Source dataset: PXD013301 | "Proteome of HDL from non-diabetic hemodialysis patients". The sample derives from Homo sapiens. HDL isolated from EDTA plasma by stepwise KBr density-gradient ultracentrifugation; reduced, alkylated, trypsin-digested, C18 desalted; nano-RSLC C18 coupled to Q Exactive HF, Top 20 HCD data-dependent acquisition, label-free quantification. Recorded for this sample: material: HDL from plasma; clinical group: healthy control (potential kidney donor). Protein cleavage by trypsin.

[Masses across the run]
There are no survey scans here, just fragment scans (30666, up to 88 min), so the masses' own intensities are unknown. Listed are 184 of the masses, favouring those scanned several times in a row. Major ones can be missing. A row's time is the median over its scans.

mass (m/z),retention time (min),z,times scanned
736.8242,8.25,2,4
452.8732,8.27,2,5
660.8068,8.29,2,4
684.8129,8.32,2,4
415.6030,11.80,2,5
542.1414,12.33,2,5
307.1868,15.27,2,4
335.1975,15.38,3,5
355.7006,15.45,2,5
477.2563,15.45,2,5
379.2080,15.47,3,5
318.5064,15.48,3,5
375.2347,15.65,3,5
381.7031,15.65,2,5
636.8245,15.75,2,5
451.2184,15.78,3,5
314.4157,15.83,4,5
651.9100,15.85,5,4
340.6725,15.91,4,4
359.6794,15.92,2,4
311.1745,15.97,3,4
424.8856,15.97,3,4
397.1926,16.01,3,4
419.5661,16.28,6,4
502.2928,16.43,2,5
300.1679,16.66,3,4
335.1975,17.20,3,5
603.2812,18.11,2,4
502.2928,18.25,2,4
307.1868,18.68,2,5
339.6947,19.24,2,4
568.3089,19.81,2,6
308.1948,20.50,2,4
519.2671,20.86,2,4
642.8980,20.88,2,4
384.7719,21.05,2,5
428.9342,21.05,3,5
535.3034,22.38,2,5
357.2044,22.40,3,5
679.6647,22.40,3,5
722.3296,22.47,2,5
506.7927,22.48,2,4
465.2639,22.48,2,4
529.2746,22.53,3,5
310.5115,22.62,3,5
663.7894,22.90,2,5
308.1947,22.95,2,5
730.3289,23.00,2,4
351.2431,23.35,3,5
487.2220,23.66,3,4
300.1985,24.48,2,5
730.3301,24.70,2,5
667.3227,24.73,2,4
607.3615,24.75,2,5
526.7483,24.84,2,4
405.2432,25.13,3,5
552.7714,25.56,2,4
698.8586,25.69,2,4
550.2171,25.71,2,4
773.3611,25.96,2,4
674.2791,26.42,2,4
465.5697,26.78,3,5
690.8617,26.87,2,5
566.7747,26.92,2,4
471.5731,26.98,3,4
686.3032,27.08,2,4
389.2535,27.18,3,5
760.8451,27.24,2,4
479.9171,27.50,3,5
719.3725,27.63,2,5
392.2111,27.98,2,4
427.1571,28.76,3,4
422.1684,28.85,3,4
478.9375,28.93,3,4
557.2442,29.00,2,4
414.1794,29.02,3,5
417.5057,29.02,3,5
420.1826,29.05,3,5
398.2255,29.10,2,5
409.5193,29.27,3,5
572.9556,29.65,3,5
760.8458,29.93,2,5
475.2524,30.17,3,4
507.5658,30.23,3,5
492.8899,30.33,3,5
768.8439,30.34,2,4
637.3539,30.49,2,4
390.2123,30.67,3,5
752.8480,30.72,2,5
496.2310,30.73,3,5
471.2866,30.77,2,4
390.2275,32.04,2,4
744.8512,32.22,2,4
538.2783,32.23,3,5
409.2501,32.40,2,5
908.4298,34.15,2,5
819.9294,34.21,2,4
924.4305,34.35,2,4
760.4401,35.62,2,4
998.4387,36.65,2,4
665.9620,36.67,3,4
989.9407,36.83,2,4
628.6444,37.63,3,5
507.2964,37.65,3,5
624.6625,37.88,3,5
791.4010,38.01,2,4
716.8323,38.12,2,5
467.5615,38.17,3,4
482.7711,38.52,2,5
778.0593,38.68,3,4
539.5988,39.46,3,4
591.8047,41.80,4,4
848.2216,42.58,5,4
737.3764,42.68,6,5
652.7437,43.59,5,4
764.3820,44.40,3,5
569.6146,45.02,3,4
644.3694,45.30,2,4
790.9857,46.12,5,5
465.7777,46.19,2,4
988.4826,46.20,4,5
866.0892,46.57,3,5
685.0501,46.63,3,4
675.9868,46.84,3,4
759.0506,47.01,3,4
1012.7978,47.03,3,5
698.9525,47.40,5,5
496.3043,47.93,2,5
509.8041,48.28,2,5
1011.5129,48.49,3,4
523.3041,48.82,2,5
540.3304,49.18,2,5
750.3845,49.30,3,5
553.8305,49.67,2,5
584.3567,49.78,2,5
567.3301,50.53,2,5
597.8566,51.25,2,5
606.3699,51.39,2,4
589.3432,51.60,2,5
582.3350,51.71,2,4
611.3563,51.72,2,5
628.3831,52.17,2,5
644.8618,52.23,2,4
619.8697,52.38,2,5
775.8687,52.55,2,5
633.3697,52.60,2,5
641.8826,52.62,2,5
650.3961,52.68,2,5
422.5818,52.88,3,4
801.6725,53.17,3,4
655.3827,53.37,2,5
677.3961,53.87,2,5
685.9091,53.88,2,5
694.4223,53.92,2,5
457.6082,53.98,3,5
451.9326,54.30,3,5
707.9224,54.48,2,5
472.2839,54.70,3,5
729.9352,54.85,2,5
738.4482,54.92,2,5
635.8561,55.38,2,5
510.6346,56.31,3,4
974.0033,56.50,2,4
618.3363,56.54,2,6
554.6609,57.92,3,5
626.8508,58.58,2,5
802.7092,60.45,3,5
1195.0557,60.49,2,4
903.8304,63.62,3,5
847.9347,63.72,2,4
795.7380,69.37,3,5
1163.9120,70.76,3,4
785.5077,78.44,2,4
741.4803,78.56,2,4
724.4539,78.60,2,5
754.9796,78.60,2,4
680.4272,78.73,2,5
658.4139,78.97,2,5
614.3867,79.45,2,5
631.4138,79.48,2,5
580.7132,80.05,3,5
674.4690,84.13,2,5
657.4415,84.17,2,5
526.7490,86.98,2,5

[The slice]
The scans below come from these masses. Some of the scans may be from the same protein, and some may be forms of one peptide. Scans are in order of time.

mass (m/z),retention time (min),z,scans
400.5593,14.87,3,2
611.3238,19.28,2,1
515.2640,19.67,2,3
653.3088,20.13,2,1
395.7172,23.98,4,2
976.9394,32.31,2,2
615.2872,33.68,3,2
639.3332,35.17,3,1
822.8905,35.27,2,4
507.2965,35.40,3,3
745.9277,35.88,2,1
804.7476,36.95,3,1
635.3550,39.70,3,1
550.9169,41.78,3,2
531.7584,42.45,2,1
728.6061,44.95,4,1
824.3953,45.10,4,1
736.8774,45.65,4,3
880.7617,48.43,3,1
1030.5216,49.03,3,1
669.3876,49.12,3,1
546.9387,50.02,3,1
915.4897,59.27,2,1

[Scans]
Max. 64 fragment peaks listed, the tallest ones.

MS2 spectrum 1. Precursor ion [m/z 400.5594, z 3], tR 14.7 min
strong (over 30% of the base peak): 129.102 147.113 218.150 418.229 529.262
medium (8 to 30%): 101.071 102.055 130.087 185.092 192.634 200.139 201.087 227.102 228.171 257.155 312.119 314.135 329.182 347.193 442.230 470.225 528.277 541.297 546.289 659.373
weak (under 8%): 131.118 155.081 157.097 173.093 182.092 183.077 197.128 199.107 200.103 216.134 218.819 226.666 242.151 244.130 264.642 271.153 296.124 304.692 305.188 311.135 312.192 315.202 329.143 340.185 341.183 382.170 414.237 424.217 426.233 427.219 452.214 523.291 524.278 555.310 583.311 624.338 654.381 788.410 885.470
Peaks accounted for: y1 +K (147.113), y2 +A (218.150), y3 +E (347.193), y4 +A (418.229), y5 +Q (546.289), y6 +L (659.373), y7 +E (788.410), y8 +P (885.470), b2 +VK (228.171), b3 +S (315.202), b5 +PE (541.297), b5^2 (271.153), b6 +L (654.381), y1-H2O (129.102), y1-NH3 (130.087), y2-H2O (200.139), y3-H2O (329.182), y5-H2O (528.277), y5-NH3 (529.262), y5-H2O^2 (264.642), b5-H2O (523.291), int. SP-CO (157.097), int. AE-CO (173.093), int. AE-H2O (183.077), int. SP (185.092), int. PE-CO (199.107), int. QA (200.103), int. AE (201.087), int. KS (216.134), int. PE (227.102), int. LQ (242.151), int. SPE-H2O (296.124), int. QAE-H2O (311.135), int. SPE (314.135), int. QAE (329.143), int. PEL (340.185), int. SPEL (427.219), int. KSPE (442.230), immonium Q (101.071), immonium E (102.055)
Suggested sequence: VKSPELQAEAK (confidence 99%)

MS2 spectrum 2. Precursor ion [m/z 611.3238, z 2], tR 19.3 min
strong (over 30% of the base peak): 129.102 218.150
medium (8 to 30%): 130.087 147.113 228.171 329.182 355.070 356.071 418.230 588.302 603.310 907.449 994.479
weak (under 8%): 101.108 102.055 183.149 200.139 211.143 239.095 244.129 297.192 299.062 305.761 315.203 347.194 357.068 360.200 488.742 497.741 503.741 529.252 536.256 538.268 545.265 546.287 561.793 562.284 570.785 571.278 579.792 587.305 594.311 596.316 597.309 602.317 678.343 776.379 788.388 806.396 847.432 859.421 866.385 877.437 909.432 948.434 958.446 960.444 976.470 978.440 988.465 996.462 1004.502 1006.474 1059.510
Against scan 1, the neutral mass is about 21.98 Da heavier. Recurring here: scan 1's b2, b3, y1, y2, y3, y4 and y5. Shifted by that mass: that scan's y8 to 907.449.
Peaks accounted for: y1 +K (147.113), y2 +A (218.150), y3 +E (347.194), y4 +A (418.230), y5 +Q (546.287), y8 +PE[Cation:Na]L (907.449), y9 +S (994.479), y9^2 (497.741), y10^2 +K (561.793), b2 +VK (228.171), b3 +S (315.203), b9 (1004.502), b10^2 +A (538.268), y1-H2O (129.102), y1-NH3 (130.087), y2-H2O (200.139), y3-H2O (329.182), y9-H2O (976.470), y9-H2O^2 (488.742), b2-NH3 (211.143), b3-H2O (297.192), b5-H2O (545.265), p-H2O^2 (602.317), immonium K (101.108), immonium E (102.055)
Suggested sequence: VKSPELQAEAK plus a sodium ion in place of a proton (+21.982 Da), site not determined (confidence 90%)

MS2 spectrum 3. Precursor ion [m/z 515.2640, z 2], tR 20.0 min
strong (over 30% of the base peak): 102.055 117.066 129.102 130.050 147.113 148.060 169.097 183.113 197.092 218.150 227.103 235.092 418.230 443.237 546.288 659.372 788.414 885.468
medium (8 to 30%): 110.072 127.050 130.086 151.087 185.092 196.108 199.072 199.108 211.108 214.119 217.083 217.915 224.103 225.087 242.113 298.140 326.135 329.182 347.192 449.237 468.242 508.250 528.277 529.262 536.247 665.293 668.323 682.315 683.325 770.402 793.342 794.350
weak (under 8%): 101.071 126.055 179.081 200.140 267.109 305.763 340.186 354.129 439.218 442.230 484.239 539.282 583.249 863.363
Against scan 1, the neutral mass is about 170.14 Da lighter. Recurring here: that scan's y1, y2, y3, y4, y5, y6, y7 and y8. Moved by the same mass: scan 1's b6 to 484.239 (b4 here).
Peaks accounted for: y1 +K (147.113), y2 +A (218.150), y3 +E (347.192), y4 +A (418.230), y5 +Q (546.288), y6 +L (659.372), y7 +E (788.414), y8 +P (885.468), y8^2 (443.237), b2 +[Carbamidomethyl]-SP (242.113), b4 +EL (484.239), y1-H2O (129.102), y1-NH3 (130.086), y2-H2O (200.140), y3-H2O (329.182), y5-H2O (528.277), y5-NH3 (529.262), y7-H2O (770.402), b2-H2O (224.103), a1 (117.066), a2 (214.119), int. PE-CO (199.108), int. PE (227.103), int. PEL (340.186), int. ELQA (442.230), int. PELQ (468.242), int. PELQA (539.282), int. PELQAE (668.323), immonium Q (101.071), immonium E (102.055)
Suggested sequence: [Carbamidomethyl]-SPELQAEAK (confidence 85%)

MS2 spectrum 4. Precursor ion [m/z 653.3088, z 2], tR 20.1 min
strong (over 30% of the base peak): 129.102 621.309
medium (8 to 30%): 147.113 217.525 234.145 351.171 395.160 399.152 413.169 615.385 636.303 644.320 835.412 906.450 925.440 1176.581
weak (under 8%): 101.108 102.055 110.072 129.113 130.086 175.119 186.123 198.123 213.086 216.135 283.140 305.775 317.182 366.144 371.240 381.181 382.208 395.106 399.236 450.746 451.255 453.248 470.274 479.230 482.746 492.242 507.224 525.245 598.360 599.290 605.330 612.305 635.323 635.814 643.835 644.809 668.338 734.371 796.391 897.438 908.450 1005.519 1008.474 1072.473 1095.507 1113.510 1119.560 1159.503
Peaks accounted for: y1 +K (147.113), y2 +S (234.145), y3 +M[Oxidation] (381.181), y8^2 (482.746), y10 +T[Dehydrated]E (1176.581), b2 +ET[Dehydrated] (213.086), b4 +EG (399.152), b6 +LR (668.338), b7 +Q (796.391), b8 +E (925.440), b9 +M[Oxidation] (1072.473), b10 +S (1159.503), y1-H2O (129.102), y1-NH3 (130.086), y2-H2O (216.135), y3-CH4SO (317.182), y8-CH4SO^2 (450.746), b9-CH4SO (1008.474), b10-CH4SO (1095.507), a1 (102.055), a8 (897.438), p-CH4SO^2 (621.309), immonium K (101.108), immonium R (129.113)
Suggested sequence: ET[Dehydrated]EGLRQEM[Oxidation]SK (confidence 45%); or ETE[Dehydrated]GLRQEM[Oxidation]SK (confidence 35%); or E[Dehydrated]TEGLRQEM[Oxidation]SK (confidence 10%)
Localization is not certain.

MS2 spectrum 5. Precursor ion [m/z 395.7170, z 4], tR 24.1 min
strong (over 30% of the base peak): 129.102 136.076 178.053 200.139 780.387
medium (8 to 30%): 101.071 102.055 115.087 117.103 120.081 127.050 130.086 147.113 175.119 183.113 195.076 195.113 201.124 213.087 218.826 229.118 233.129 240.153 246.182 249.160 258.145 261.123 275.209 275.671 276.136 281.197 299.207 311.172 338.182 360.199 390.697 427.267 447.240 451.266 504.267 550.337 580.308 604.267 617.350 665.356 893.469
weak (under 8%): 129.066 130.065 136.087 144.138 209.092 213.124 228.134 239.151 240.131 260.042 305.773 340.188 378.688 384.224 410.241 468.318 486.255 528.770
Peaks accounted for: y1 +K (147.113), y2 +K (275.209), y4 +FQ (550.337), y4^2 (275.671), y5 +D (665.356), y6 +D (780.387), y6^2 (390.697), y7 +L (893.469), y7^2 (447.240), y8^2 +Y (528.770), b2 +AK (200.139), b3 +V (299.207), b4 +Q (427.267), y1-H2O (129.102), y1-NH3 (130.086), b2-NH3 (183.113), b3-H2O (281.197), b4-NH3 (410.241), immonium Q (101.071), immonium F (120.081), immonium Y (136.076)
Suggested sequence: AKVQPYLDDFQKK (confidence 99%)

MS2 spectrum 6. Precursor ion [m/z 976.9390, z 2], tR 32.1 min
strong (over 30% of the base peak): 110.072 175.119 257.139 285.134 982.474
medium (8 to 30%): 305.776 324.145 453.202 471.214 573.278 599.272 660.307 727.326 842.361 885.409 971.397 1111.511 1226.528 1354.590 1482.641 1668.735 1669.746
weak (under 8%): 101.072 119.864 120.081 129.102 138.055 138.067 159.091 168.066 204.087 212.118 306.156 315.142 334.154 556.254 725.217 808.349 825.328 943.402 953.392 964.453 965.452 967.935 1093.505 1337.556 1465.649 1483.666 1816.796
Peaks accounted for: y1 +R (175.119), y4 +PWD (573.278), y5 +S (660.307), y7 +PQ (885.409), y8 +P (982.474), y9 +E (1111.511), y9^2 (556.254), y10 +D (1226.528), y11 +Q (1354.590), y12 +Q (1482.641), y13 +W (1668.735), b2 +HF (285.134), b3 +W (471.214), b4 +Q (599.272), b5 +Q (727.326), b6 +D (842.361), b7 +E (971.397), y8-H2O (964.453), y8-NH3 (965.452), y9-H2O (1093.505), y11-NH3 (1337.556), y12-NH3 (1465.649), b3-H2O (453.202), b6-NH3 (825.328), b7-H2O (953.392), a2 (257.139), a7 (943.402), p-H2O^2 (967.935), int. FW-CO (306.156), int. WQ (315.142), int. FW (334.154), immonium Q (101.072), immonium H (110.072), immonium F (120.081), immonium W (159.091), y13 13C (1669.746)
Suggested sequence: HFWQQDEPPQSPWDR (confidence 99%)

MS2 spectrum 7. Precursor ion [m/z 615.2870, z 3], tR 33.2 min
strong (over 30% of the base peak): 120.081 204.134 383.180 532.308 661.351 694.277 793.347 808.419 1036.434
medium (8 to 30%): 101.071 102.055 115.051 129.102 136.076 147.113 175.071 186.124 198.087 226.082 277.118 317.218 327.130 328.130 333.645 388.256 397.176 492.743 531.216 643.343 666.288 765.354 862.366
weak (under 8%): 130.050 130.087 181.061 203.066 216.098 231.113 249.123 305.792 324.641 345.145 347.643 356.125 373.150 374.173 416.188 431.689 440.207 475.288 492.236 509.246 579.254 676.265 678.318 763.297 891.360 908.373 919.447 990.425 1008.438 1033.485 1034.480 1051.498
Peaks accounted for: y1 +K (147.113), y2 +G (204.134), y3 +L (317.218), y4 +A (388.256), y5 +S (475.288), y6 +G (532.308), y7 +E (661.351), y8 +F (808.419), y10 +S[Formyl]Q (1051.498), b2 +DS (203.066), b4 +GR (416.188), b5 +D (531.216), b6 +Y (694.277), b6^2 (347.643), b7 +V (793.347), b7^2 (397.176), b8 +S[Formyl] (908.373), b9 +Q (1036.434), y1-H2O (129.102), y1-NH3 (130.087), y2-H2O (186.124), y7-H2O (643.343), y9-NH3 (919.447), y10-H2O (1033.485), y10-NH3 (1034.480), b6-H2O (676.265), a2 (175.071), a6 (666.288), a7 (765.354), a9 (1008.438), int. GSA-H2O (198.087), int. GSA (216.098), int. FE-CO (249.123), int. FE (277.118), immonium Q (101.071), immonium E (102.055), immonium F (120.081), immonium Y (136.076)
Suggested sequence: DSGRDYVS[Formyl]QFEGSALGK (confidence 90%)

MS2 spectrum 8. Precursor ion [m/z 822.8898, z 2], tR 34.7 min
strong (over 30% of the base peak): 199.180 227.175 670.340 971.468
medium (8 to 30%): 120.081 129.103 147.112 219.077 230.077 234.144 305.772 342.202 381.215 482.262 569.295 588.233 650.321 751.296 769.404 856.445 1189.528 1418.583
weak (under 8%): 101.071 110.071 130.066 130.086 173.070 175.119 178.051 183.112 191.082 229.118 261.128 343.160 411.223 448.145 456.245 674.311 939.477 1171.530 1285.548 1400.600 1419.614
Peaks accounted for: y1 +K (147.112), y2 +S (234.144), y3 +F (381.215), y4 +T (482.262), y5 +S (569.295), y6 +T (670.340), y7 +V (769.404), y8 +S (856.445), y9 +D (971.468), y10 +W[Dioxidation] (1189.528), y12 +DN (1418.583), b2 +LL (227.175), b3 +D (342.202), b4 +N (456.245), b5 +W[Dioxidation] (674.311), y1-H2O (129.103), y1-NH3 (130.086), y10-H2O (1171.530), y11-H2O (1285.548), y12-H2O (1400.600), a2 (199.180), int. LD (229.118), int. DN (230.077), int. LDN (343.160), int. DNW[Dioxidation] (448.145), immonium F (120.081)
Suggested sequence: LLDNW[Dioxidation]DSVTSTFSK (confidence 90%)

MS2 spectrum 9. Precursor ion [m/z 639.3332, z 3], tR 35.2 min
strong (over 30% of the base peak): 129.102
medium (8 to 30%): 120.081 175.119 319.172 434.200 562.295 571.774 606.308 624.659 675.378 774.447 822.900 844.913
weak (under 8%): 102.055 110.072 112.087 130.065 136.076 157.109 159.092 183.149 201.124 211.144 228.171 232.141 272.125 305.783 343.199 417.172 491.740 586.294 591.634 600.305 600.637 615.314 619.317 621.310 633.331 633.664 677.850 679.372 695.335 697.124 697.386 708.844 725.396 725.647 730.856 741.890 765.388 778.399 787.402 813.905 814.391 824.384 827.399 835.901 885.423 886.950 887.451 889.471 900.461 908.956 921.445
Peaks accounted for: no ion series assigned
Suggested sequence: none found

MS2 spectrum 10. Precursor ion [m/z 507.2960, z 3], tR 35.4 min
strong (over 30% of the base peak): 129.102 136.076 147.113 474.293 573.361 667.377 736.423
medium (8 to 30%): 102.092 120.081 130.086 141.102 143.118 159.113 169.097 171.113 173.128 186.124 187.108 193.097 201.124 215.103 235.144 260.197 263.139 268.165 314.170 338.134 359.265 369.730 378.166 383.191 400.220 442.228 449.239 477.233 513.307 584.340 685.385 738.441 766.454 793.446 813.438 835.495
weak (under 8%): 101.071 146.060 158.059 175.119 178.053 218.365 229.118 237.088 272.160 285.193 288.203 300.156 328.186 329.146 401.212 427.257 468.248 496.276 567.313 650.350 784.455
Peaks accounted for: y1 +K (147.113), y2 +L (260.197), y3 +V (359.265), y4 +D (474.293), y5 +V (573.361), y6 +Y (736.423), y7 +V (835.495), b2 +[Carbamidomethyl]-VK (285.193), b3 +D (400.220), b4 +L (513.307), b5 +A (584.340), b6 +T (685.385), b7 +V (784.455), y1-NH3 (130.086), b2-NH3 (268.165), b3-NH3 (383.191), b4-NH3 (496.276), b5-NH3 (567.313), b6-H2O (667.377), a1 (129.102), int. TV-CO (173.128), int. VD-CO (187.108), int. TV (201.124), int. VD (215.103), int. DL (229.118), int. VY-CO (235.144), int. VY (263.139), int. ATV (272.160), int. DLA (300.156), int. VDV (314.170), int. DVL (328.186), int. YVD (378.166), int. VDVL (427.257), int. VYVD (477.233), immonium Y (136.076)
Suggested sequence: [Carbamidomethyl]-VKDLATVYVDVLK (confidence 40%); or VK[Carbamidomethyl]DLATVYVDVLK (confidence 35%)
Localization is not certain.

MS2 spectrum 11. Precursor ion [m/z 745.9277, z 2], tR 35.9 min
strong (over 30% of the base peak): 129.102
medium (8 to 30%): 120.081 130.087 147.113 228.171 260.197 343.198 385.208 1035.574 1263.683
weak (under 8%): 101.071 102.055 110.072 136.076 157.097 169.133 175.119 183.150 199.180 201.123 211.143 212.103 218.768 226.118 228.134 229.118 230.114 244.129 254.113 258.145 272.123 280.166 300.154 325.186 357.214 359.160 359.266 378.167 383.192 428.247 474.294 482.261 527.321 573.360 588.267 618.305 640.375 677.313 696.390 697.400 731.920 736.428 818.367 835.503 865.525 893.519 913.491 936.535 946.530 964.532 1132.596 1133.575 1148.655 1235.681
Peaks accounted for: y1 +K (147.113), y2 +L (260.197), y3 +V (359.266), y4 +D (474.294), y5 +V (573.360), y6 +Y (736.428), y8 +T[Formyl]V (964.532), y9 +A (1035.574), y10 +L (1148.655), y11 +D (1263.683), y12^2 +K (696.390), b2 +VK (228.171), b3 +D (343.198), b5 +LA (527.321), b10 (1132.596), y1-H2O (129.102), y1-NH3 (130.087), y8-H2O (946.530), b2-NH3 (211.143), b3-H2O (325.186), int. DLA (300.154), int. KDL (357.214), int. YVD (378.167), immonium Y (136.076)
Suggested sequence: VKDLAT[Formyl]VYVDVLK (confidence 90%)

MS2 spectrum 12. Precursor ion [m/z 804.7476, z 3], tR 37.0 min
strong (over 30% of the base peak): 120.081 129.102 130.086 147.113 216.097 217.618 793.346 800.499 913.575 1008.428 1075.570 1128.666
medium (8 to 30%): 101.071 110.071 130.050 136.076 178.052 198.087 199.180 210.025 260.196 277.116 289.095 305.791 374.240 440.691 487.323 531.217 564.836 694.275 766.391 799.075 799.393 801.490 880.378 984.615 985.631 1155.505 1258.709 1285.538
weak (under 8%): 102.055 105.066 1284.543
Compared with scan 7, the neutral mass is about 568.38 Da heavier. Shared peaks include scan 7's b5, b6, b7 and y1.
Peaks accounted for: y1 +K (147.113), y2 +L (260.196), y3 +N (374.240), y4 +L (487.323), y7 +GKQ (800.499), y8 +L (913.575), y9 +A (984.615), y11 +GS (1128.666), y11^2 (564.836), b5 (531.217), b6 +Y (694.275), b7 +V (793.346), b8 +S (880.378), b8^2 (440.691), b9 +Q (1008.428), b10 +F (1155.505), b11 +E (1284.543), y1-H2O (129.102), y1-NH3 (130.086), p-NH3^3 (799.075), int. SQ-H2O (198.087), int. SQ (216.097), int. FE (277.116), immonium Q (101.071), immonium E (102.055), immonium F (120.081), immonium Y (136.076), b11 13C (1285.538)
Suggested sequence: DSGRDYVSQFEGSALGKQLNLK (confidence 90%)

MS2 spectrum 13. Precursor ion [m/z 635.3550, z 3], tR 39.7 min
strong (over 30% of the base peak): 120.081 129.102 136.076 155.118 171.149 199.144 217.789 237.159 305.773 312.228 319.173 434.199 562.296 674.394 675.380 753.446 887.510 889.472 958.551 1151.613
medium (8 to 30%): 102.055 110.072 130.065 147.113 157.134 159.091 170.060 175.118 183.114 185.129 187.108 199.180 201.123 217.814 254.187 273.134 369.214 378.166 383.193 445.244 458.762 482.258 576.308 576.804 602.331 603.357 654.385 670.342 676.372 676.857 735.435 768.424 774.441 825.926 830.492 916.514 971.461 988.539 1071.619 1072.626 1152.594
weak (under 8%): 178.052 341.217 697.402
Peaks accounted for: y1 +R (175.118), y3 +SG (319.173), y4 +D (434.199), y5 +K (562.296), y6 +L (675.380), y7 +V (774.441), y8 +D (889.472), y8^2 (445.244), y9 +V (988.539), y10 +Y (1151.613), y10^2 (576.308), y12^2 +TV (676.372), y14^2 +LA (768.424), y15^2 +D (825.926), b2 +[Delta:H(2)C(2)]-VK (254.187), b3 +D (369.214), b6 +LAT (654.385), b7 +V (753.446), b8 +Y (916.514), b8^2 (458.762), y5-NH3^2 (273.134), b2-NH3 (237.159), b7-H2O (735.435), a3 (341.217), int. LA-CO (157.134), int. TV-H2O (183.114), int. LA (185.129), int. TV (201.123), int. YVD (378.166), immonium Y (136.076)
Suggested sequence: [Delta:H(2)C(2)]-VKDLATVYVDVLKDSGR (confidence 80%)

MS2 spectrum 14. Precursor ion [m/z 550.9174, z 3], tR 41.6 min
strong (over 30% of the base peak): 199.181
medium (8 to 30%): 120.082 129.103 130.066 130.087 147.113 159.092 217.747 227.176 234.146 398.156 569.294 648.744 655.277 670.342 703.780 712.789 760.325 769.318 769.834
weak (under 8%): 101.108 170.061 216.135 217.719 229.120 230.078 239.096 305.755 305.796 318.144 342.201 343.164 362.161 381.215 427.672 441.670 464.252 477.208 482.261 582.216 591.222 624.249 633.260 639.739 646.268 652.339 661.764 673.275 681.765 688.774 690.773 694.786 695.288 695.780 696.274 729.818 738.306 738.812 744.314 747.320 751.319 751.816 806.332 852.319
Relative to scan 8, this peptide measures about 5.97 Da heavier. Shared peaks include scan 8's b2, b3, y1, y2, y3, y4, y5 and y6.
Peaks accounted for: y1 +K (147.113), y2 +S (234.146), y3 +F (381.215), y4 +T (482.261), y5 +S (569.294), y6 +T (670.342), y11^2 (655.277), y12^2 +D (712.789), b2 +LL (227.176), b3 +D (342.201), y1-H2O (129.103), y1-NH3 (130.087), y2-H2O (216.135), y4-H2O (464.252), y6-H2O (652.339), y11-H2O^2 (646.268), y12-H2O^2 (703.780), y13-H2O^2 (760.325), a2 (199.181), int. LD (229.120), int. DN (230.078), int. LDN (343.164), immonium K (101.108), immonium F (120.082), immonium W (159.092)
Suggested sequence: LLDNWDSVTSTFSK and a potassium ion in place of a proton (+37.956 Da), position not fixed by the fragments (confidence 90%)

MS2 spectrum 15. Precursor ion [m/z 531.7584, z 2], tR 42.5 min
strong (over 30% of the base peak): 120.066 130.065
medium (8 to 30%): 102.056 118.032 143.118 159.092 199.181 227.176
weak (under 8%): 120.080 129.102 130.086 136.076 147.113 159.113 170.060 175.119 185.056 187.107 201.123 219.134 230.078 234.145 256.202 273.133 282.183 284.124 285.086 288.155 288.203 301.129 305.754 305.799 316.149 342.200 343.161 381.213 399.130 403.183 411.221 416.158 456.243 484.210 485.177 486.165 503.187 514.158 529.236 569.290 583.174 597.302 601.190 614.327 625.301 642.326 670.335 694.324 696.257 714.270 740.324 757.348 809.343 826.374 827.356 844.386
Relative to scan 8, this peptide measures about 582.26 Da lighter. Recurring here: scan 8's b2, b3 and b4.
Peaks accounted for: y1 +T (120.066), y2 +V (219.134), b2 +LL (227.176), b3 +D (342.200), b4 +N (456.243), b5 +W (642.326), b6 +D (757.348), b7 +S (844.386), y1-H2O (102.056), y2-H2O (201.123), y3-H2O (288.155), y4-H2O (403.183), b5-NH3 (625.301), b6-NH3 (740.324), b7-H2O (826.374), b7-NH3 (827.356), a2 (199.181), a5 (614.327), int. SV-CO (159.113), int. SV (187.107), int. DN (230.078), int. NW-CO (273.133), int. NW (301.129), int. LDN (343.161), int. DNW (416.158), int. NWDS (503.187), immonium W (159.092)
Suggested sequence: LLDNWDSVT (confidence 99%)

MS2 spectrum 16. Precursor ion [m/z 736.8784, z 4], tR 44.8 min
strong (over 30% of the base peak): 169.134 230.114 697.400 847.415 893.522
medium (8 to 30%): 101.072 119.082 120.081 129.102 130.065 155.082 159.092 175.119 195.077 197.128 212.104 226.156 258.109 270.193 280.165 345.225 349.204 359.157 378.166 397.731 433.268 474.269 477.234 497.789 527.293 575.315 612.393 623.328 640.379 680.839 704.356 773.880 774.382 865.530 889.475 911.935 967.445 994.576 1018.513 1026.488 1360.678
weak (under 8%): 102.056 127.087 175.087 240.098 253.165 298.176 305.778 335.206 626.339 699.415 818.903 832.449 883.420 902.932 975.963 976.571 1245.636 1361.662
Peaks accounted for: y1 +R (175.119), y3 +GL (345.225), y4 +E (474.269), y5 +T (575.315), y6 +E (704.356), y7 +K[Carbamidomethyl] (889.475), y8 +E (1018.513), y10 +NL (1245.636), y10^2 (623.328), y11 +D (1360.678), y11^2 (680.839), y12^2 +W (773.880), y13^2 +F (847.415), y14^2 +E (911.935), y15^2 +Q (975.963), y16^2 +T (1026.488), b2 +LR (270.193), b4 +EQ (527.293), b5 +L (640.379), b6 +G (697.400), b6^2 (349.204), b7^2 +P (397.731), b8 +V (893.522), b9 +T (994.576), b9^2 (497.789), b11^2 +QE (626.339), y14-H2O^2 (902.932), y15-NH3^2 (967.445), b2-NH3 (253.165), b2-NH3^2 (127.087), a8 (865.530), int. GP (155.082), int. PV-CO (169.134), int. PV (197.128), int. TQ-H2O (212.104), int. TQ (230.114), int. EQ-H2O (240.098), int. EQ (258.109), int. PVT-H2O (280.165), int. PVT (298.176), int. TQE (359.157), immonium Q (101.072), immonium E (102.056), immonium F (120.081), immonium W (159.092), y12^2 13C (774.382)
Suggested sequence: LREQLGPVTQEFWDNLEK[Carbamidomethyl]ETEGLR (confidence 60%); or LREQLGPVTQEFWDNLE[Carbamidomethyl]KETEGLR (confidence 15%)
Localization is not certain.

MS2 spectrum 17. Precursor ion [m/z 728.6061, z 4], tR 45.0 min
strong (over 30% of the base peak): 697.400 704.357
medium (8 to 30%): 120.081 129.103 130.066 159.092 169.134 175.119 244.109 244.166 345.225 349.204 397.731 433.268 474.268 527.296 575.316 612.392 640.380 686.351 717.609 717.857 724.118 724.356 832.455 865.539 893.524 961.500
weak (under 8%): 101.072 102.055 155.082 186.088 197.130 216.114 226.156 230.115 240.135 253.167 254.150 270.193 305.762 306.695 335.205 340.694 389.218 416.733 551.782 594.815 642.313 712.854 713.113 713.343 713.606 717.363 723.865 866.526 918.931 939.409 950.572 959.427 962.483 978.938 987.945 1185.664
Peaks accounted for: y1 +R (175.119), y3 +GL (345.225), y4 +E (474.268), y5 +T (575.316), y6 +E (704.357), y7 +K (832.455), y7^2 (416.733), y8 +E (961.500), y10^2 +NL (594.815), y15^2 (959.427), b2 +LR (270.193), b4 +EQ (527.296), b5 +L (640.380), b6 +G (697.400), b6^2 (349.204), b7^2 +P (397.731), b8 +V (893.524), y6-H2O (686.351), b2-NH3 (253.167), b6-NH3^2 (340.694), b7-NH3^2 (389.218), p-NH3^4 (724.356), int. GP (155.082), int. PV-CO (169.134), int. PV (197.130), int. TQ (230.115), int. GPV (254.150), immonium Q (101.072), immonium E (102.055), immonium F (120.081), immonium W (159.092)
Suggested sequence: LREQLGPVTQEFWDNLEKETEGLR with an aluminium ion in place of three protons (+23.958 Da) (unlocalised) (confidence 90%)

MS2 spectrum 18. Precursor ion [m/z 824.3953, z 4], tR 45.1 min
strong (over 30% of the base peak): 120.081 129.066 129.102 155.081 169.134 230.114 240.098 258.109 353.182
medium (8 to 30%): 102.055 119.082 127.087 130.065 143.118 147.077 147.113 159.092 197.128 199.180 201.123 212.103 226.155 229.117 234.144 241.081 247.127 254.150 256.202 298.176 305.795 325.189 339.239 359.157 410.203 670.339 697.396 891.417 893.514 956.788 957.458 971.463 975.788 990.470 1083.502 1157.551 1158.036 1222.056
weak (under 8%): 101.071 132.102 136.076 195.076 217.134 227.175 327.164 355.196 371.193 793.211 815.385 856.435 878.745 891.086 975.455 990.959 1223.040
Peaks accounted for: y1 +K (147.113), y2 +S (234.144), y16^2 (990.470), y17^2 +W (1083.502), y21^3 (891.086), y24^3 +GPV (975.455), b2 +EQ (258.109), b3 +L (371.193), y1-H2O (129.102), b2-H2O (240.098), b2-NH3 (241.081), b3-H2O (353.182), b4-H2O (410.203), a1 (102.055), a2 (230.114), int. GPV (254.150), int. PVT (298.176), int. GPVT (355.196), int. TQE (359.157), immonium Q (101.071), immonium F (120.081), immonium W (159.092), y21^3 13C (891.417), y24^3 13C (975.788)
Suggested sequence: EQLGPVTQEFWDNLEK[Carbamidomethyl]ETEGLRQEM[Oxidation]SK (confidence 10%); or EQLGPVTQEFWDNLEKETEGLRQE[Carbamidomethyl]M[Oxidation]SK (confidence 5%); or EQLGPVTQEFWDNLEKETE[Carbamidomethyl]GLRQEM[Oxidation]SK (confidence 5%); or EQLGPVTQEFWDNLEKE[Carbamidomethyl]TEGLRQEM[Oxidation]SK (confidence 5%)
Localization is not certain.

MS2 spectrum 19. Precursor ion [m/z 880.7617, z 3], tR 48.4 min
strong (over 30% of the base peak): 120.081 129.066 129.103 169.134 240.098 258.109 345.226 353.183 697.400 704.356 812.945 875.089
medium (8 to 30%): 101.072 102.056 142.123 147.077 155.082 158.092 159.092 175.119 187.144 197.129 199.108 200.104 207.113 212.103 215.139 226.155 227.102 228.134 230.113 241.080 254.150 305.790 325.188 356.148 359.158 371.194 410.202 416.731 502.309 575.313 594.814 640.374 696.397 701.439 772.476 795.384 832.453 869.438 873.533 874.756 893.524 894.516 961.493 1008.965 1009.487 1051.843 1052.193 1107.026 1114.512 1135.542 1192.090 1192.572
Relative to scan 17, the neutral mass is about 271.13 Da lighter. The peaks in common include scan 17's y1, y3, y5, y6, y7, y7^2, y8 and y10^2.
Peaks accounted for: y1 +R (175.119), y3 +GL (345.226), y5 +TE (575.313), y6 +E (704.356), y7 +K (832.453), y7^2 (416.731), y8 +E (961.493), y10^2 +NL (594.814), y16^2 (1008.965), y18^2 +PV (1107.026), y19^2 +G (1135.542), y20^2 +L (1192.090), b2 +EQ (258.109), b3 +L (371.194), y1-NH3 (158.092), b2-H2O (240.098), b2-NH3 (241.080), b3-H2O (353.183), b4-H2O (410.202), a1 (102.056), a2 (230.113), p-H2O^3 (874.756), p-NH3^3 (875.089), int. GP (155.082), int. PV-CO (169.134), int. PV (197.129), int. NL (228.134), int. GPV (254.150), immonium Q (101.072), immonium F (120.081), immonium W (159.092)
Suggested sequence: EQLGPVTQEFWDNLEKETEGLR plus a sodium ion in place of a proton (+21.982 Da), site not determined (confidence 90%)

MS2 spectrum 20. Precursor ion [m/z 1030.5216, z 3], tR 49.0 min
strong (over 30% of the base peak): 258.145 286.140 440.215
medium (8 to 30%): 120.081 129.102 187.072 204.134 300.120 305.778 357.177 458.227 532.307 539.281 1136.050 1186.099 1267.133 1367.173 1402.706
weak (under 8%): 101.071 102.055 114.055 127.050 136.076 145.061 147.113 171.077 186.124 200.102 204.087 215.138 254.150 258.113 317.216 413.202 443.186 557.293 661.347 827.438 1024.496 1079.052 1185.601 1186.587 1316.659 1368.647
Peaks accounted for: y1 +K (147.113), y2 +G (204.134), y3 +L (317.216), y6 +GSA (532.307), y7 +E (661.347), y21^2 (1136.050), y22^2 +V (1185.601), y23^2 +Y (1267.133), y24^2 +V (1316.659), y25^2 +T (1367.173), y26^2 +A (1402.706), b2 +[Carbamidomethyl]-DL (286.140), b3 +A (357.177), b4 +T (458.227), b5 +V (557.293), y1-H2O (129.102), y2-H2O (186.124), b4-H2O (440.215), b5-H2O (539.281), a1 (145.061), a2 (258.145), int. EG (187.072), immonium Q (101.071), immonium E (102.055), immonium F (120.081), immonium Y (136.076), y22^2 13C (1186.099)
Suggested sequence: [Carbamidomethyl]-DLATVYVDVLKDSGRDYVSQFEGSALGK (confidence 30%); or D[Carbamidomethyl]LATVYVDVLKDSGRDYVSQFEGSALGK (confidence 10%)
Localization is not certain.

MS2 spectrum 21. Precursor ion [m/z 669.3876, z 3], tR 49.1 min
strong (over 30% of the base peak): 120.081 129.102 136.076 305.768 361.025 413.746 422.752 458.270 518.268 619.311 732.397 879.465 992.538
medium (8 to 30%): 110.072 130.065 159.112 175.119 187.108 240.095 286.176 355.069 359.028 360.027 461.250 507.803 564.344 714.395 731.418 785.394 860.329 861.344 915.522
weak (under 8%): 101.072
Peaks accounted for: y1 +R (175.119), y4 +SQA (461.250), y5 +G (518.268), y6 +T (619.311), y7 +L (732.397), y8 +F (879.465), y9 +L (992.538), b7 (731.418), b8^2 +L (422.752), b9 +A (915.522), b9^2 (458.270), b10^2 +V (507.803), b11^2 +L (564.344), b8-H2O^2 (413.746), int. TLA (286.176), immonium Q (101.072), immonium F (120.081)
Suggested sequence: M[Oxidation]KAAVLTLAVLFLTGSQAR (confidence 99%)

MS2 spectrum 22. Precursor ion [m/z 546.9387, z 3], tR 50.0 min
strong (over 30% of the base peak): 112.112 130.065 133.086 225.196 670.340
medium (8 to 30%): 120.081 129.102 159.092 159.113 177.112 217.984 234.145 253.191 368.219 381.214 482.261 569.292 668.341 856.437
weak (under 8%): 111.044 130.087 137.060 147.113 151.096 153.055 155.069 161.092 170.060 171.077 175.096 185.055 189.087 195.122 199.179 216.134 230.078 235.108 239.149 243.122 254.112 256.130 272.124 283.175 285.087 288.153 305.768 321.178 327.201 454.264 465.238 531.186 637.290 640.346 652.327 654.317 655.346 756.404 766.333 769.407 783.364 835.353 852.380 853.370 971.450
Against scan 8, this peptide measures about 5.97 Da lighter. The peaks in common include that scan's y1, y2, y3, y5, y6, y7 and y8. Moved by the same mass: that scan's b5 to 668.341.
Peaks accounted for: y1 +K (147.113), y2 +S (234.145), y3 +F (381.214), y5 +ST (569.292), y6 +T (670.340), y7 +V (769.407), y8 +S (856.437), b2 +[Delta:H(2)C(2)]-LL (253.191), b3 +D (368.219), b4 +N (482.261), b5 +W (668.341), b6 +D (783.364), y1-H2O (129.102), y1-NH3 (130.087), y2-H2O (216.134), y6-H2O (652.327), b4-NH3 (465.238), b6-NH3 (766.333), b7-H2O (852.380), b7-NH3 (853.370), a1 (112.112), a2 (225.196), a4 (454.264), a5 (640.346), int. TS-CO (161.092), int. TS-H2O (171.077), int. TS (189.087), int. DN (230.078), int. FS (235.108), int. DNWD (531.186), immonium F (120.081), immonium W (159.092)
Suggested sequence: [Delta:H(2)C(2)]-LLDNWDSVTSTFSK (confidence 85%)

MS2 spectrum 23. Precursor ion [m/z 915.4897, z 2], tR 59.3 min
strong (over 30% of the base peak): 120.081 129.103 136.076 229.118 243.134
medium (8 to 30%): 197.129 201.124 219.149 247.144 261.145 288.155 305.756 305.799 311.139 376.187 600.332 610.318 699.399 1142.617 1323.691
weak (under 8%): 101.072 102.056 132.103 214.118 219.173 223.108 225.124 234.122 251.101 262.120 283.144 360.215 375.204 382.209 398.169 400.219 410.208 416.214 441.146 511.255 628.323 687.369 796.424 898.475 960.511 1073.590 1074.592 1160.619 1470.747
Peaks accounted for: y1 +L (132.103), y2 +E (261.145), y3 +V (360.215), b6 (600.332), b7 +V (699.399), b9 +NF (960.511), b10 +L (1073.590), b11 +S (1160.619), b12 +Y (1323.691), b13 +F (1470.747), y2-H2O (243.134), b8-NH3 (796.424), b11-H2O (1142.617), int. LS (201.124), int. VN (214.118), int. FV-CO (219.149), int. SY-CO (223.108), int. VE (229.118), int. FV (247.144), int. SY (251.101), int. YF-CO (283.144), int. YF (311.139), int. NFL (375.204), int. FVE (376.187), int. SYF (398.169), int. YFV (410.208), int. FLSY (511.255), immonium E (102.056), immonium F (120.081), immonium Y (136.076), b10 13C (1074.592)
Suggested sequence: KAGTELVNFLSYFVEL (confidence 99%)

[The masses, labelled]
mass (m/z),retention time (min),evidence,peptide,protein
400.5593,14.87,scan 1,VKSPELQAEAK,APOA2
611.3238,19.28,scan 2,"VKSPELQAEAK, carrying a sodium ion in place of a proton (+21.982 Da) at an undetermined site",APOA2
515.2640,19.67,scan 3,[Carbamidomethyl]-SPELQAEAK,APOA2
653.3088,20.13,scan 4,ET[Dehydrated]EGLRQEM[Oxidation]SK (site uncertain),APOA1
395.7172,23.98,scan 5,AKVQPYLDDFQKK,APOA1
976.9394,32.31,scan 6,HFWQQDEPPQSPWDR,APOA1
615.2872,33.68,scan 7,DSGRDYVS[Formyl]QFEGSALGK,APOA1
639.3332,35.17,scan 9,unknown,-
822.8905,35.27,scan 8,LLDNW[Dioxidation]DSVTSTFSK,APOA1
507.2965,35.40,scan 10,[Carbamidomethyl]-VKDLATVYVDVLK (only a guess),"APOA1, if the peptide is right"
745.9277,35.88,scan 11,VKDLAT[Formyl]VYVDVLK,APOA1
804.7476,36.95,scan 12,DSGRDYVSQFEGSALGKQLNLK,APOA1
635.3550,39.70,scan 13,[Delta:H(2)C(2)]-VKDLATVYVDVLKDSGR (uncertain),"APOA1, if the peptide is right"
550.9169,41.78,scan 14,"LLDNWDSVTSTFSK and a potassium ion in place of a proton (+37.956 Da), position not fixed by the fragments",APOA1
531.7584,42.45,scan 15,LLDNWDSVT,APOA1
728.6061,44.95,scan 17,"LREQLGPVTQEFWDNLEKETEGLR, carrying an aluminium ion in place of three protons (+23.958 Da) at an undetermined site",APOA1
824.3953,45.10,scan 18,EQLGPVTQEFWDNLEK[Carbamidomethyl]ETEGLRQEM[Oxidation]SK (only a guess),"APOA1, if the peptide is right"
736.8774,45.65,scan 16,LREQLGPVTQEFWDNLEK[Carbamidomethyl]ETEGLR (uncertain),"APOA1, if the peptide is right"
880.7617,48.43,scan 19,"EQLGPVTQEFWDNLEKETEGLR and a sodium ion in place of a proton (+21.982 Da), position not fixed by the fragments",APOA1
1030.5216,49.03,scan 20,[Carbamidomethyl]-DLATVYVDVLKDSGRDYVSQFEGSALGK (only a guess),"APOA1, if the peptide is right"
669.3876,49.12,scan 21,M[Oxidation]KAAVLTLAVLFLTGSQAR,APOA1
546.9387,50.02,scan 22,[Delta:H(2)C(2)]-LLDNWDSVTSTFSK,APOA1
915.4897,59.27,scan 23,KAGTELVNFLSYFVEL,APOA2

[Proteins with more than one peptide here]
- Scans 1, 2, 3 and 23: 3 peptides of Apolipoprotein A-II (APOA2, P02652). These scans cover residues 52-62 and 78-93 of its 100 residues.
- Scans 4, 5, 6, 7, 8, 11, 12, 14, 15, 17, 19, 21 and 22: 11 peptides of Apolipoprotein A-I (APOA1, P02647). These scans cover residues 1-112 and 119-131 of its 267 residues. Scans 10, 13, 16, 18 and 20 may belong here too.